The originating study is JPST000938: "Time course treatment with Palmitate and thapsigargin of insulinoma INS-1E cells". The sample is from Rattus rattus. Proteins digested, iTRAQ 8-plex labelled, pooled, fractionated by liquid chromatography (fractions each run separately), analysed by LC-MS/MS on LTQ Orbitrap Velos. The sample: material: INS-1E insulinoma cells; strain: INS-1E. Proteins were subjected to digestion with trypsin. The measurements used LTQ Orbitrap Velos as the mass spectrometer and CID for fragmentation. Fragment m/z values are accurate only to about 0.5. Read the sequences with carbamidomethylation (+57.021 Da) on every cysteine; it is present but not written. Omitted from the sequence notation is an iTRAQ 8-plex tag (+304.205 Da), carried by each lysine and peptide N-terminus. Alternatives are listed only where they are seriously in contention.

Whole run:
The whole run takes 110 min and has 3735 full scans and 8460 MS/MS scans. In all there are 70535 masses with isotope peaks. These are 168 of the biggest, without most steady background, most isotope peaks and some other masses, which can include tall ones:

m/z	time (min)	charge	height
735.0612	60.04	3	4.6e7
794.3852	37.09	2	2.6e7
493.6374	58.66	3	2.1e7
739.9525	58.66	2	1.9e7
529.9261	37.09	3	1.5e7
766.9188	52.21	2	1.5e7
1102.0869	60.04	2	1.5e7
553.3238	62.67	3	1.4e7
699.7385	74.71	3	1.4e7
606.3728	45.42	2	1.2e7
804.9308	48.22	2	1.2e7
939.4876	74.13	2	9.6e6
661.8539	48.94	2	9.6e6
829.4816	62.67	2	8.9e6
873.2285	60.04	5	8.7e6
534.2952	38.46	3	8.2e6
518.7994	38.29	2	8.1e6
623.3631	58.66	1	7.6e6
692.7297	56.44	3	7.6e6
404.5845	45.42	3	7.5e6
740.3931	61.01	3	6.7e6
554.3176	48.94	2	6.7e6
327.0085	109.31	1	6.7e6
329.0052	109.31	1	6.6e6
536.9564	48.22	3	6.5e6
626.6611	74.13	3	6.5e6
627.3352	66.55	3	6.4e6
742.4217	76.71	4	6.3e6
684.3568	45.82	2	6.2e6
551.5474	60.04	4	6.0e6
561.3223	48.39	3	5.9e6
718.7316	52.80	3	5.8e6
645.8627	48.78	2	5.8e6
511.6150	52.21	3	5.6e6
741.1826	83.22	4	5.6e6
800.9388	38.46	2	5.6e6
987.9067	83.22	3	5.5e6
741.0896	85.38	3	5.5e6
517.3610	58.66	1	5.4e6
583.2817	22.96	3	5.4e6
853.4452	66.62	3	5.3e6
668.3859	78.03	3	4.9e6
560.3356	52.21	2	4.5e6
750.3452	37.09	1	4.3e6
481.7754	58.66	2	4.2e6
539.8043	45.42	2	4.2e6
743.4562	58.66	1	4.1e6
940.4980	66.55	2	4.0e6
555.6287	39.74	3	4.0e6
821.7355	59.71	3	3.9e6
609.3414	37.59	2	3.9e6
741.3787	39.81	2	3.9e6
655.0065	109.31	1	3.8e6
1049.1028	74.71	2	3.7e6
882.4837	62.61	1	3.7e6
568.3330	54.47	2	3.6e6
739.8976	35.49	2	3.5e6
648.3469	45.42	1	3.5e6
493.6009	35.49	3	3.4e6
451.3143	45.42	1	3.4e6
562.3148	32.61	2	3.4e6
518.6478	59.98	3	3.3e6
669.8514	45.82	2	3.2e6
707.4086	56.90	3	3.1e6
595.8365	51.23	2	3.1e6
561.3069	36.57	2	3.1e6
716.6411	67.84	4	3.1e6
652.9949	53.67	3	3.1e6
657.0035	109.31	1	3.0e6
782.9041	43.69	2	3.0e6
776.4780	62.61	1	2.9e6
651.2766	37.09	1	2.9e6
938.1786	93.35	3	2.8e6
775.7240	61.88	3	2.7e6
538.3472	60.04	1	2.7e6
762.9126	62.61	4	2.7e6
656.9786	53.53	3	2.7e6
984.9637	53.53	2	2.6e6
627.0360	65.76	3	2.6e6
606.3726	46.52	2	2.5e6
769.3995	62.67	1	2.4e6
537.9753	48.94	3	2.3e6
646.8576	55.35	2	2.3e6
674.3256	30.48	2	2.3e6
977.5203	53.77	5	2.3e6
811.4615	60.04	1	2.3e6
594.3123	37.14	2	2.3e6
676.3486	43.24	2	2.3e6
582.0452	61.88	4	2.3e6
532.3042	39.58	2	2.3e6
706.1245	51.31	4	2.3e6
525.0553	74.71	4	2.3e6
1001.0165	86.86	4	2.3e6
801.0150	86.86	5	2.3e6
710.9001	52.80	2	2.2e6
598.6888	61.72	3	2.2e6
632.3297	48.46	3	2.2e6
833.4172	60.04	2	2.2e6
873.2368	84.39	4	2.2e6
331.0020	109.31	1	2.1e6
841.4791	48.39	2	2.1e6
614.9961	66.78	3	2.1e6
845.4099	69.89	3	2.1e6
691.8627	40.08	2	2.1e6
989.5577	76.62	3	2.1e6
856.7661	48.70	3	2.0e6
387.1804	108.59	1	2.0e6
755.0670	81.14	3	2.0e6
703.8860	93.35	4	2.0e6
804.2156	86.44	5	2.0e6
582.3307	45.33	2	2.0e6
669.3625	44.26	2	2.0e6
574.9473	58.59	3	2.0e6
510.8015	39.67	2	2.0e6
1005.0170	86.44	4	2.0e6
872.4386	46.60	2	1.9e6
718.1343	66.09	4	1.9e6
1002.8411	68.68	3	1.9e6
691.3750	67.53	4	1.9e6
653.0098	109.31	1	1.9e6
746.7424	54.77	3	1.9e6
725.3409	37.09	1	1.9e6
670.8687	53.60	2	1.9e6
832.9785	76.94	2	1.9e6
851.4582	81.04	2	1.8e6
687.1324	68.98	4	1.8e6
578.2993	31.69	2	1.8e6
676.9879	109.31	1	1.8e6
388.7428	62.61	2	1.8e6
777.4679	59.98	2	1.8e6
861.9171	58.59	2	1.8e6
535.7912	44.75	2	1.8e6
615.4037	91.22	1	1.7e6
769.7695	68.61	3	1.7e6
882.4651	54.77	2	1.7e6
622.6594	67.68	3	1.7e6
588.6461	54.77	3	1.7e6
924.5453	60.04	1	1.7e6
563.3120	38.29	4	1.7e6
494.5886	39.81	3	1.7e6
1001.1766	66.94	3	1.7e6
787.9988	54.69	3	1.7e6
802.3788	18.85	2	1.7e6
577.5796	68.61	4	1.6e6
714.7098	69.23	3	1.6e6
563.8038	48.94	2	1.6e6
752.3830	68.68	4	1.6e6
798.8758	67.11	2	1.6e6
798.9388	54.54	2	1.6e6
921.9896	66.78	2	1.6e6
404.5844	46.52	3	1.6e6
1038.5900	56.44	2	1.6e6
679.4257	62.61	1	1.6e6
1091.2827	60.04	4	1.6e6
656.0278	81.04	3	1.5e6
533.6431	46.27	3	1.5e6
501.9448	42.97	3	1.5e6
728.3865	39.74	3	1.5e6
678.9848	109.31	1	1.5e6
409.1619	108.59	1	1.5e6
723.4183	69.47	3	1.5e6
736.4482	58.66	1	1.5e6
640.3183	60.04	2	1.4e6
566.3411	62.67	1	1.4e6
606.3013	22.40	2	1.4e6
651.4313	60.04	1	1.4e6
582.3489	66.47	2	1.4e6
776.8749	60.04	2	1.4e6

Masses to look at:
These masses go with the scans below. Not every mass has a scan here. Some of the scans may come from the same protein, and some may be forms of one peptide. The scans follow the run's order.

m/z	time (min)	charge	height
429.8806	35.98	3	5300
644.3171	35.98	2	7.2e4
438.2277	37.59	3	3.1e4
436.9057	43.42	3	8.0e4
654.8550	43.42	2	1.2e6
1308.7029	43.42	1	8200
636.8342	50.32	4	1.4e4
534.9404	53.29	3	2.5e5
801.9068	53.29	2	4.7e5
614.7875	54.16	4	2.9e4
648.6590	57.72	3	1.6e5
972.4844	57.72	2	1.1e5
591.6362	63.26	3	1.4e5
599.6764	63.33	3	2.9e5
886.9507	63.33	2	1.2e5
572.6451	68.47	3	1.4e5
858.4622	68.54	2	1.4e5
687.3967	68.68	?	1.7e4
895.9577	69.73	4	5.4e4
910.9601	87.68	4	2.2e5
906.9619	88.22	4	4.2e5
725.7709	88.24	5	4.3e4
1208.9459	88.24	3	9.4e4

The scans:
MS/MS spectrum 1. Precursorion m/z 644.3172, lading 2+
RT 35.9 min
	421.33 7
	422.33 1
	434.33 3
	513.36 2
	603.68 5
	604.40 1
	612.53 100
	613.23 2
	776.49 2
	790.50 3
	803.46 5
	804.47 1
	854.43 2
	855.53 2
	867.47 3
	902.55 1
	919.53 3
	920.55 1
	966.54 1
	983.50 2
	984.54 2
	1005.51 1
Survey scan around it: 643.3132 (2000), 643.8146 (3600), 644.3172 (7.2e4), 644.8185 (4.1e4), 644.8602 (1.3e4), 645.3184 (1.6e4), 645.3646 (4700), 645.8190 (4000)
Possible peptides:
- ENGM[Oxidation]DVFR: fairly high
From: Pyruvate carboxylase, mitochondrial (Pc, P52873, Rattus norvegicus)
Fragment matches: 421.33 y3, 422.33 y3 M+1, 434.33 b1, 854.43 y7, 867.47 b5, 966.54 b6

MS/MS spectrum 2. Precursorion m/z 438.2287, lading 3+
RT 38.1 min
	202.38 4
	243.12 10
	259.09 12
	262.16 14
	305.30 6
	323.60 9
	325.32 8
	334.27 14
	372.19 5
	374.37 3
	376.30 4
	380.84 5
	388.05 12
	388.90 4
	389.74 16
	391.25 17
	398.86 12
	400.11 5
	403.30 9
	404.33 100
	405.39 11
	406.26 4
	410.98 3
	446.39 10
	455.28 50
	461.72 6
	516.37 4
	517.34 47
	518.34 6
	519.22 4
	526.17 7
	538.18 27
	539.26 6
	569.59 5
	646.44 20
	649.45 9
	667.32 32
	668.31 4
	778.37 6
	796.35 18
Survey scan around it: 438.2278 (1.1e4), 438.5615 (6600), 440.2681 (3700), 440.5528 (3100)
Possible peptides:
- VLEEM[Oxidation]ESR: high
From: Protein lin-7 homolog C (Lin7c, Q792I0, Rattus norvegicus)
Fragment matches: 262.16 y2, 325.32 y5-18^2+, 334.27 y5^2+, 376.30 a1, 389.74 y6-18^2+, 391.25 y3, 398.86 y6^2+, 404.33 b1, 405.39 b1 M+1, 446.39 y7-18^2+, 455.28 y7^2+, 461.72 b5^2+, 517.34 b2 or b6-18^2+, 538.18 y4, 539.26 y4 M+1, 646.44 b3, 667.32 y5, 668.31 y5 M+1, 778.37 y6-18, 796.35 y6

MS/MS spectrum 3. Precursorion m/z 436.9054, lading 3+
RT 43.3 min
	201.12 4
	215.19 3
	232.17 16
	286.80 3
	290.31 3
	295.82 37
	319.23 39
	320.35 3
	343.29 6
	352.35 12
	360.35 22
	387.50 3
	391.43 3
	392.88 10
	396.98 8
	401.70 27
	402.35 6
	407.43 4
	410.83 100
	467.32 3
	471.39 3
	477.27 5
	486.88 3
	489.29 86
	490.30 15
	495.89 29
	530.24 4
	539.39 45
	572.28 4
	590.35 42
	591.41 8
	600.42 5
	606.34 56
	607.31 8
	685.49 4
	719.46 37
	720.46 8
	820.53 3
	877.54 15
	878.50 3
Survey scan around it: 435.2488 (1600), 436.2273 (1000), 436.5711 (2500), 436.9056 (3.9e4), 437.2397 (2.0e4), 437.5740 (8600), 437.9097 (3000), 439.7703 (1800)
Possible peptides:
- DGEITGLSGR: high
From: Tripeptidyl-peptidase 2 (Tpp2, Q64560, Rattus norvegicus)
Fragment matches: 215.19 y2-17, 232.17 y2, 286.80 y6-18^2+, 295.82 y6^2+, 319.23 y3, 343.29 y7-18^2+, 352.35 y7^2+, 360.35 b4^2+, 401.70 b5-18^2+, 410.83 b5^2+, 477.27 b2, 486.88 b7-18^2+, 489.29 y5, 490.30 y5 M+1, 495.89 b7^2+, 539.39 b8^2+, 590.35 y6, 591.41 y6 M+1, 606.34 b3, 607.31 b3 M+1, 719.46 b4, 720.46 b4 M+1, 820.53 b5, 877.54 b6, 878.50 b6 M+1

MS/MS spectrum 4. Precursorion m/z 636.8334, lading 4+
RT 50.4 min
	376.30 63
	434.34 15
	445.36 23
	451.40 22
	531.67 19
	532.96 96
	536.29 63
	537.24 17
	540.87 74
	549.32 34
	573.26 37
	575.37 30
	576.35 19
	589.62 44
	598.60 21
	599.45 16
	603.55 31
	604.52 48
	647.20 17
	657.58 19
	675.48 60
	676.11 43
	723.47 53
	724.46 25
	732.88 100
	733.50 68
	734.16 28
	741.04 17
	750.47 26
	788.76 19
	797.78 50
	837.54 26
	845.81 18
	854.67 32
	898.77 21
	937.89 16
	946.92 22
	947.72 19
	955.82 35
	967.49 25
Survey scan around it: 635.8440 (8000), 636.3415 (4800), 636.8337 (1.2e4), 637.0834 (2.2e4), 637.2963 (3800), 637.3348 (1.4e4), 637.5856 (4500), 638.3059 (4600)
Possible peptides:
- ACVDSNEN[Deamidated]GDLGKSTVLR: fairly high
From: Tripeptidyl-peptidase 2 (Tpp2, Q64560, Rattus norvegicus)
Fragment matches: 376.30 b1, 532.96 y7^2+, 536.29 b2, 537.24 b2 M+1, 575.37 y5, 589.62 y8^2+, 647.20 y9^2+, 675.48 y10^2+, 732.88 y11^2+, 741.04 b11^2+, 750.47 b4, 797.78 y12^2+, 837.54 b5, 854.67 y13^2+, 955.82 y15^2+

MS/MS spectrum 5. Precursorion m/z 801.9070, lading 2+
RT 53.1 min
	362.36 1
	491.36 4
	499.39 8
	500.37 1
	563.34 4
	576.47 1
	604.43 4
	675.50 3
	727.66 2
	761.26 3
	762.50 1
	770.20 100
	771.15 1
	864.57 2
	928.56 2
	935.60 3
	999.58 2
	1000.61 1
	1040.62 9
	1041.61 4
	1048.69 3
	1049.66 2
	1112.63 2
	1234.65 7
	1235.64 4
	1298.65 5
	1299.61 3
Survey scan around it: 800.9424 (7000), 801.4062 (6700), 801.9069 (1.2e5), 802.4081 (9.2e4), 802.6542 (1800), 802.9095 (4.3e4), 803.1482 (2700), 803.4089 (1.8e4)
Possible peptides:
- GELASYDM[Oxidation]QLR: high
From: Isocitrate dehydrogenase [NAD] subunit beta, mitochondrial (Idh3B, Q68FX0, Rattus norvegicus)
Fragment matches: 362.36 b1, 491.36 b2, 563.34 y4, 576.47 a3, 604.43 b3, 675.50 b4, 762.50 b5, 928.56 y7, 999.58 y8, 1000.61 y8 M+1, 1040.62 b7, 1041.61 b7 M+1, 1112.63 y9, 1298.65 b9-17, 1299.61 b9-17 M+1

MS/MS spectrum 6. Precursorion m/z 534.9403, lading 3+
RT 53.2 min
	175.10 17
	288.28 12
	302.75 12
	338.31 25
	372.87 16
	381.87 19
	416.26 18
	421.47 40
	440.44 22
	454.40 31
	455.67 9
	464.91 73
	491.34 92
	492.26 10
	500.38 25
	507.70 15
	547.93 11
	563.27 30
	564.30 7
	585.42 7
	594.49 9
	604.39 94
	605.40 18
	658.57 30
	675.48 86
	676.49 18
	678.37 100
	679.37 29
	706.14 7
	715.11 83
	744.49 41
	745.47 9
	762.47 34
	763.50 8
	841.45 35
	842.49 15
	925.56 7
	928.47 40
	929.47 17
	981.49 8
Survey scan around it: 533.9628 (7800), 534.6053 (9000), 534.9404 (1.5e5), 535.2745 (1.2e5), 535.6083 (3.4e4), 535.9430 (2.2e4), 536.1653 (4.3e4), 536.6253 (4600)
The same neutral mass as scan 5, in a different charge state and at about the same time. Shared peaks include scan 5's b2, b3, b4, b5, y4 and y7.
Possible peptides:
- GELASYDM[Oxidation]QLR: high
From: Isocitrate dehydrogenase [NAD] subunit beta, mitochondrial (Idh3B, Q68FX0, Rattus norvegicus)
Fragment matches: 175.10 y1, 288.28 y2, 302.75 b3^2+, 338.31 b4^2+, 372.87 b5-18^2+, 381.87 b5^2+, 416.26 y3, 421.47 y6^2+, 454.40 b6-18^2+, 464.91 y7^2+, 491.34 b2, 492.26 b2 M+1, 500.38 y8^2+, 547.93 y9-18^2+, 563.27 y4, 564.30 y4 M+1, 585.42 b8-18^2+, 594.49 b8^2+, 604.39 b3, 605.40 b3 M+1, 658.57 b9^2+, 675.48 b4, 676.49 b4 M+1, 678.37 y5, 679.37 y5 M+1, 706.14 b10-18^2+, 715.11 b10^2+, 744.49 b5-18, 745.47 b5-18 M+1, 762.47 b5, 763.50 b5 M+1, 841.45 y6, 842.49 y6 M+1, 925.56 b6, 928.47 y7, 929.47 y7 M+1, 981.49 y8-18

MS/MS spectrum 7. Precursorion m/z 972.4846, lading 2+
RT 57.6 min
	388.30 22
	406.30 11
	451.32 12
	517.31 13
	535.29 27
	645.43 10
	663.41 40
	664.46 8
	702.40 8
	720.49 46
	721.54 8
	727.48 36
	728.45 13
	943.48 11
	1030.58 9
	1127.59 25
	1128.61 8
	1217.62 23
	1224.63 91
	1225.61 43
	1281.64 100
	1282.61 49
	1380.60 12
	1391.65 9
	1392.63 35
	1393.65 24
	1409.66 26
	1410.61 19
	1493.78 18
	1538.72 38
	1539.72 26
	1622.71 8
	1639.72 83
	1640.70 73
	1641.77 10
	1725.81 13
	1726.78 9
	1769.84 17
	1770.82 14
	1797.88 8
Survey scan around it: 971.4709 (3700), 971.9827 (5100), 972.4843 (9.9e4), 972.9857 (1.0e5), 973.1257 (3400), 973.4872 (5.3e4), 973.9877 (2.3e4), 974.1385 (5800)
Possible peptides:
- TEQGPPSSEYIFER: high
From: Ornithine aminotransferase, mitochondrial (Oat, P04182, Rattus norvegicus)
Fragment matches: 406.30 b1, 451.32 y3, 517.31 b2-18, 535.29 b2, 645.43 b3-18, 663.41 b3, 664.46 b3 M+1, 702.40 b4-18, 720.49 b4, 721.54 b4 M+1, 727.48 y5, 728.45 y5 M+1, 943.48 y7, 1030.58 y8, 1127.59 y9, 1128.61 y9 M+1, 1217.62 b9, 1224.63 y10, 1225.61 y10 M+1, 1281.64 y11, 1282.61 y11 M+1, 1380.60 b10, 1391.65 y12-18, 1392.63 y12-17, 1393.65 y12-17 M+1, 1409.66 y12, 1410.61 y12 M+1, 1493.78 b11, 1538.72 y13, 1539.72 y13 M+1, 1622.71 b12-18, 1769.84 b13, 1770.82 b13 M+1

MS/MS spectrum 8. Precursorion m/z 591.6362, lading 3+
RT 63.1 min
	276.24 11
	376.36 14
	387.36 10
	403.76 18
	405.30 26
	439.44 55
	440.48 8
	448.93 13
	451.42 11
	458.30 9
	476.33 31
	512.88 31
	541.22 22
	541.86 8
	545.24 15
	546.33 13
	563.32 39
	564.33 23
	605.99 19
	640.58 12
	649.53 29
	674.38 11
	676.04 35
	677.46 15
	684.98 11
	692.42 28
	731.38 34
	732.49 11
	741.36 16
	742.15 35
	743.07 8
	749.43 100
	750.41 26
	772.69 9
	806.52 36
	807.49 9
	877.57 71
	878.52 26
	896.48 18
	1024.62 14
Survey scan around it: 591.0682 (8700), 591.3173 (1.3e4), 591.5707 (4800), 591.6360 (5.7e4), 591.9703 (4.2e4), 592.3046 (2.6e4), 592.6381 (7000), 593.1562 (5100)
Possible peptides:
- ASTLEAFGESAETR: high
From: Tubulin-specific chaperone D (Tbcd, A0A8I5ZJB6, Rattus norvegicus)
Fragment matches: 276.24 y2, 376.36 b1, 387.36 y3-18, 405.30 y3, 439.44 b6^2+, 448.93 y8^2+, 458.30 y4-18, 476.33 y4, 512.88 b7^2+, 541.22 b8^2+, 545.24 y5-18, 563.32 y5, 605.99 b9^2+, 640.58 b10-18^2+, 649.53 b10^2+ or a4, 674.38 y6-18, 676.04 b11-18^2+, 677.46 b4, 684.98 b11^2+, 692.42 y6, 749.43 y7 or b12^2+, 806.52 b5, 807.49 b5 M+1, 877.57 b6, 878.52 b6 M+1, 896.48 y8, 1024.62 b7

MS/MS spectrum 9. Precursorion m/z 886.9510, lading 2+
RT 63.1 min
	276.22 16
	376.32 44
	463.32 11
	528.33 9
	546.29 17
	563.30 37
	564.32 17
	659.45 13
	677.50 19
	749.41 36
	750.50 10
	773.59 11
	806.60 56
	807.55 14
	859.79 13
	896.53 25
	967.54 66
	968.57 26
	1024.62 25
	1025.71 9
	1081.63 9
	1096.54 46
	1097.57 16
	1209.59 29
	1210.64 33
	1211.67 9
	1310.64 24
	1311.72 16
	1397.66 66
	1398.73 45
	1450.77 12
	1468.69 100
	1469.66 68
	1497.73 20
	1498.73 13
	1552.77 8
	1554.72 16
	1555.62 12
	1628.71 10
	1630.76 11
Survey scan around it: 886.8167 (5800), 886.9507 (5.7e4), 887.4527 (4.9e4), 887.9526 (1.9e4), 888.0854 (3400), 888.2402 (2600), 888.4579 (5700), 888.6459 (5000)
The same neutral mass as scan 8, at another charge and at about the same time. Shared peaks include that scan's b1, b4, b5, b7, y2, y5 and y8.
Possible peptides:
- ASTLEAFGESAETR: high
From: Tubulin-specific chaperone D (Tbcd, A0A8I5ZJB6, Rattus norvegicus)
Fragment matches: 276.22 y2, 376.32 b1, 463.32 b2, 546.29 y5-17 or b3-18, 563.30 y5, 659.45 b4-18, 677.50 b4, 749.41 y7, 750.50 y7 M+1, 806.60 b5, 807.55 b5 M+1, 896.53 y8, 967.54 y9, 968.57 y9 M+1, 1024.62 b7, 1025.71 b7 M+1, 1081.63 b8, 1096.54 y10, 1097.57 y10 M+1, 1209.59 y11, 1210.64 b9, 1211.67 b9 M+1, 1310.64 y12, 1311.72 y12 M+1, 1397.66 y13, 1398.73 y13 M+1, 1497.73 b12, 1498.73 b12 M+1

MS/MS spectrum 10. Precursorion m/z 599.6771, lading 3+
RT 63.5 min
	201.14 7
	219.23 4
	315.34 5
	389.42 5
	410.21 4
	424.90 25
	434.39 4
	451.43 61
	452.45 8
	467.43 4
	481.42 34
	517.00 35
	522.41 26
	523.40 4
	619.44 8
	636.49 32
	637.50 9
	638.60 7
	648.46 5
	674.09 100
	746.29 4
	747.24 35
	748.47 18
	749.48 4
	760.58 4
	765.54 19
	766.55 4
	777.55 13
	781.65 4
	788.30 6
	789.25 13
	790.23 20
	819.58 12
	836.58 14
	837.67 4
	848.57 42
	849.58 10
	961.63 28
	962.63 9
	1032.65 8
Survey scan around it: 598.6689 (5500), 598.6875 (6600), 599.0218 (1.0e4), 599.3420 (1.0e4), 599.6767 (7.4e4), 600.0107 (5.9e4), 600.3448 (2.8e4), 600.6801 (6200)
Possible peptides:
- ETLEAIAENAK: high
From: CCA tRNA nucleotidyltransferase 1, mitochondrial (Trnt1, Q4VBH2, Rattus norvegicus)
Fragment matches: 424.90 b5^2+, 451.43 y1, 452.45 y1 M+1, 481.42 b6^2+, 517.00 b7^2+, 522.41 y2, 523.40 y2 M+1, 619.44 y3-17, 636.49 y3, 637.50 y3 M+1, 648.46 b3, 674.09 b10^2+, 765.54 y4, 766.55 y4 M+1, 777.55 b4, 819.58 y5-17, 836.58 y5, 837.67 y5 M+1, 848.57 b5, 849.58 b5 M+1, 961.63 b6, 962.63 b6 M+1, 1032.65 b7

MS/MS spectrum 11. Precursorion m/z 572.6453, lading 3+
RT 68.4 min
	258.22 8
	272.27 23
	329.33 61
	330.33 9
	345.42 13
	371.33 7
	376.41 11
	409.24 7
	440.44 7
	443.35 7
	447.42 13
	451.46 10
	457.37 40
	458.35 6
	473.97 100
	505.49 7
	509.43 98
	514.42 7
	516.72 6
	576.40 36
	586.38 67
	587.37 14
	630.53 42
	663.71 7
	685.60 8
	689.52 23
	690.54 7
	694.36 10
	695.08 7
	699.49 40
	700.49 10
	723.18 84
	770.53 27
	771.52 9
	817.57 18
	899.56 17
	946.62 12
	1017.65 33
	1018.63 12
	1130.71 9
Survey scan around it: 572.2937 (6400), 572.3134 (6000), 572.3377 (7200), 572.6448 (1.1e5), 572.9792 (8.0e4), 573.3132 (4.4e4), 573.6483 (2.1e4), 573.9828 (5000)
Possible peptides:
- AAELQEALEQGPR: high
From: GH3 domain containing (Ghdc, D3ZX06, Rattus norvegicus)
Fragment matches: 272.27 y2, 329.33 y3, 345.42 b4^2+, 376.41 b1, 440.44 y4-17, 447.42 b2, 457.37 y4, 458.35 y4 M+1, 473.97 b6^2+, 505.49 y9-18^2+, 509.43 b7^2+, 514.42 y9^2+, 576.40 b3, 586.38 y5, 587.37 y5 M+1, 630.53 b9^2+, 685.60 b10-18^2+, 689.52 b4, 690.54 b4 M+1, 694.36 b10^2+, 699.49 y6, 700.49 y6 M+1, 723.18 b11^2+, 770.53 y7, 817.57 b5, 899.56 y8, 946.62 b6, 1017.65 b7, 1018.63 b7 M+1, 1130.71 b8

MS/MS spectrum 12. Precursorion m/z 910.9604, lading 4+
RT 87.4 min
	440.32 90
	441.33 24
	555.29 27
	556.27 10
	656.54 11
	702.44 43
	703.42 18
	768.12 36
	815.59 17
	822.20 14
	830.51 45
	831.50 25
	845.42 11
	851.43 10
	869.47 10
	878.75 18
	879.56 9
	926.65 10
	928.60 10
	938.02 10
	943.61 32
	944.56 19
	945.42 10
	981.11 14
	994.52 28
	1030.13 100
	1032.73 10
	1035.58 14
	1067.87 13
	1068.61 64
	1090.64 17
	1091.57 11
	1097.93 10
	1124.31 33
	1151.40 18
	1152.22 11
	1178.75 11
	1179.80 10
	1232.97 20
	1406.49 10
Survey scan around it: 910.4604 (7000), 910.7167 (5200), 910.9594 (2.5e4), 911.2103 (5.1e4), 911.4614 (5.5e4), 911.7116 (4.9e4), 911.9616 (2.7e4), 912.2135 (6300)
Possible peptides: no reliable match

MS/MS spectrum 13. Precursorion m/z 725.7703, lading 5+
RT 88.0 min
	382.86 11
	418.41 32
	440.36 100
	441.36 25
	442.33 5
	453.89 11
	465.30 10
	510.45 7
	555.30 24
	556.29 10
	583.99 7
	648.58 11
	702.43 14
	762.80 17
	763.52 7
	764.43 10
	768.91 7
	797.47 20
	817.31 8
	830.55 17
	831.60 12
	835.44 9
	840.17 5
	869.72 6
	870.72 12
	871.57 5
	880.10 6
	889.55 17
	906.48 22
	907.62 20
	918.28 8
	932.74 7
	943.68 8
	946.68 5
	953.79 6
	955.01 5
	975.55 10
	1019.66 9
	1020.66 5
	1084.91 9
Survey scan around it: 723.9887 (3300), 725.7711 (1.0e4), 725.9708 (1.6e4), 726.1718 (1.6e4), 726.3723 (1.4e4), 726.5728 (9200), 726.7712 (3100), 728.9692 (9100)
Possible peptides:
- CGNQAAIM[Oxidation]ELDDTLKYSFLQFDPAPR: fairly high
From: Serine/threonine-protein phosphatase 2A catalytic subunit beta isoform (Ppp2cb, P62716, Rattus norvegicus) (or a close relative)
Fragment matches: 382.86 b4^2+, 418.41 b5^2+, 440.36 y4, 441.36 y4 M+1, 453.89 b6^2+, 465.30 b1, 555.30 y5, 556.29 y5 M+1, 648.58 b9^2+, 702.43 y6, 764.43 b4, 830.55 y7, 831.60 y7 M+1, 835.44 b5, 870.72 b13^2+, 889.55 b6-17, 906.48 b6, 1019.66 b7, 1020.66 b7 M+1

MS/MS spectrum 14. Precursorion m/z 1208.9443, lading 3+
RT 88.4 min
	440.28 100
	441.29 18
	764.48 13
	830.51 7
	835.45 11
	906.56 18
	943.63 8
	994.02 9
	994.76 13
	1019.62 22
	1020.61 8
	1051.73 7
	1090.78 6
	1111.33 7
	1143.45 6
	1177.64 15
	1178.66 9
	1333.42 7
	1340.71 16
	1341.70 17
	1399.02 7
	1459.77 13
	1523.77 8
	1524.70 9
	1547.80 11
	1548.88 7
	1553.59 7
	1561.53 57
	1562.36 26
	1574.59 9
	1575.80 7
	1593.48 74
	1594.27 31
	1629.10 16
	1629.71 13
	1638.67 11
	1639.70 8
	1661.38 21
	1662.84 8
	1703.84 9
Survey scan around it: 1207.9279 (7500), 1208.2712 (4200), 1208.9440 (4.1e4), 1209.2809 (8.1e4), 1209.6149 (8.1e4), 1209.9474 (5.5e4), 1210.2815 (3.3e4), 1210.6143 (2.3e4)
Same neutral mass as scan 13, in a different charge state and at about the same time. Shared peaks include scan 13's b4, b5, b6, b7, y4 and y7.
Possible peptides:
- CGNQAAIM[Oxidation]ELDDTLKYSFLQFDPAPR: fairly high
From: Serine/threonine-protein phosphatase 2A catalytic subunit beta isoform (Ppp2cb, P62716, Rattus norvegicus) (or a close relative)
Fragment matches: 440.28 y4, 441.29 y4 M+1, 764.48 b4, 830.51 y7, 835.45 b5, 906.56 b6, 994.02 y14^2+, 1019.62 b7, 1020.61 b7 M+1, 1051.73 y15^2+, 1090.78 y9, 1143.45 b15^2+, 1177.64 y10, 1178.66 y10 M+1, 1340.71 y11, 1341.70 b18^2+, 1523.77 b11, 1524.70 b11 M+1, 1593.48 b22^2+, 1638.67 b12, 1639.70 b12 M+1

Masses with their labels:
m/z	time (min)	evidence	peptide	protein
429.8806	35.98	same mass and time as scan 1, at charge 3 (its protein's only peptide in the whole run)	ENGM[Oxidation]DVFR	Pc (rests on one peptide)
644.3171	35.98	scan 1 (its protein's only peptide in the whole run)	ENGM[Oxidation]DVFR	Pc (rests on one peptide)
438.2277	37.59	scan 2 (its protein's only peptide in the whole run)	VLEEM[Oxidation]ESR	Lin7c (rests on one peptide)
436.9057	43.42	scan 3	DGEITGLSGR	Tpp2
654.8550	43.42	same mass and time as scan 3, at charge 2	DGEITGLSGR	Tpp2
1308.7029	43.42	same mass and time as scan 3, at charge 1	DGEITGLSGR	Tpp2
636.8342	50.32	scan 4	ACVDSNEN[Deamidated]GDLGKSTVLR	Tpp2
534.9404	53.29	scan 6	GELASYDM[Oxidation]QLR	Idh3B
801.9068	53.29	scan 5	GELASYDM[Oxidation]QLR	Idh3B
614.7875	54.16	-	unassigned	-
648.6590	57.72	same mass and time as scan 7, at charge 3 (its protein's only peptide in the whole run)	TEQGPPSSEYIFER	Oat (rests on one peptide)
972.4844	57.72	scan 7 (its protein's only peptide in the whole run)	TEQGPPSSEYIFER	Oat (rests on one peptide)
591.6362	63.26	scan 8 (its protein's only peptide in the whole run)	ASTLEAFGESAETR	Tbcd (rests on one peptide)
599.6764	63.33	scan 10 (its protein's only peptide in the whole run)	ETLEAIAENAK	Trnt1 (rests on one peptide)
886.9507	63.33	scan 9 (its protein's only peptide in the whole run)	ASTLEAFGESAETR	Tbcd (rests on one peptide)
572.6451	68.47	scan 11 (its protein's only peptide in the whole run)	AAELQEALEQGPR	Ghdc (rests on one peptide)
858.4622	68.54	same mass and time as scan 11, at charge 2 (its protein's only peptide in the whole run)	AAELQEALEQGPR	Ghdc (rests on one peptide)
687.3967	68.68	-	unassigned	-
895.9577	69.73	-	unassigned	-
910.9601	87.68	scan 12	unassigned	-
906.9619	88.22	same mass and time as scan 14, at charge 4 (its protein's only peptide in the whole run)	CGNQAAIM[Oxidation]ELDDTLKYSFLQFDPAPR	Ppp2cb (or a close relative) (rests on one peptide)
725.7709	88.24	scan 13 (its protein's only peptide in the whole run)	CGNQAAIM[Oxidation]ELDDTLKYSFLQFDPAPR	Ppp2cb (or a close relative) (rests on one peptide)
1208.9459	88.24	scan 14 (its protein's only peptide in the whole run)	CGNQAAIM[Oxidation]ELDDTLKYSFLQFDPAPR	Ppp2cb (or a close relative) (rests on one peptide)

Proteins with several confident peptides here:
- Scans 3 and 4: 2 peptides of Tripeptidyl-peptidase 2 (Tpp2, Q64560, Rattus norvegicus). These scans cover residues 86-95 and 208-225 of its 1249 residues.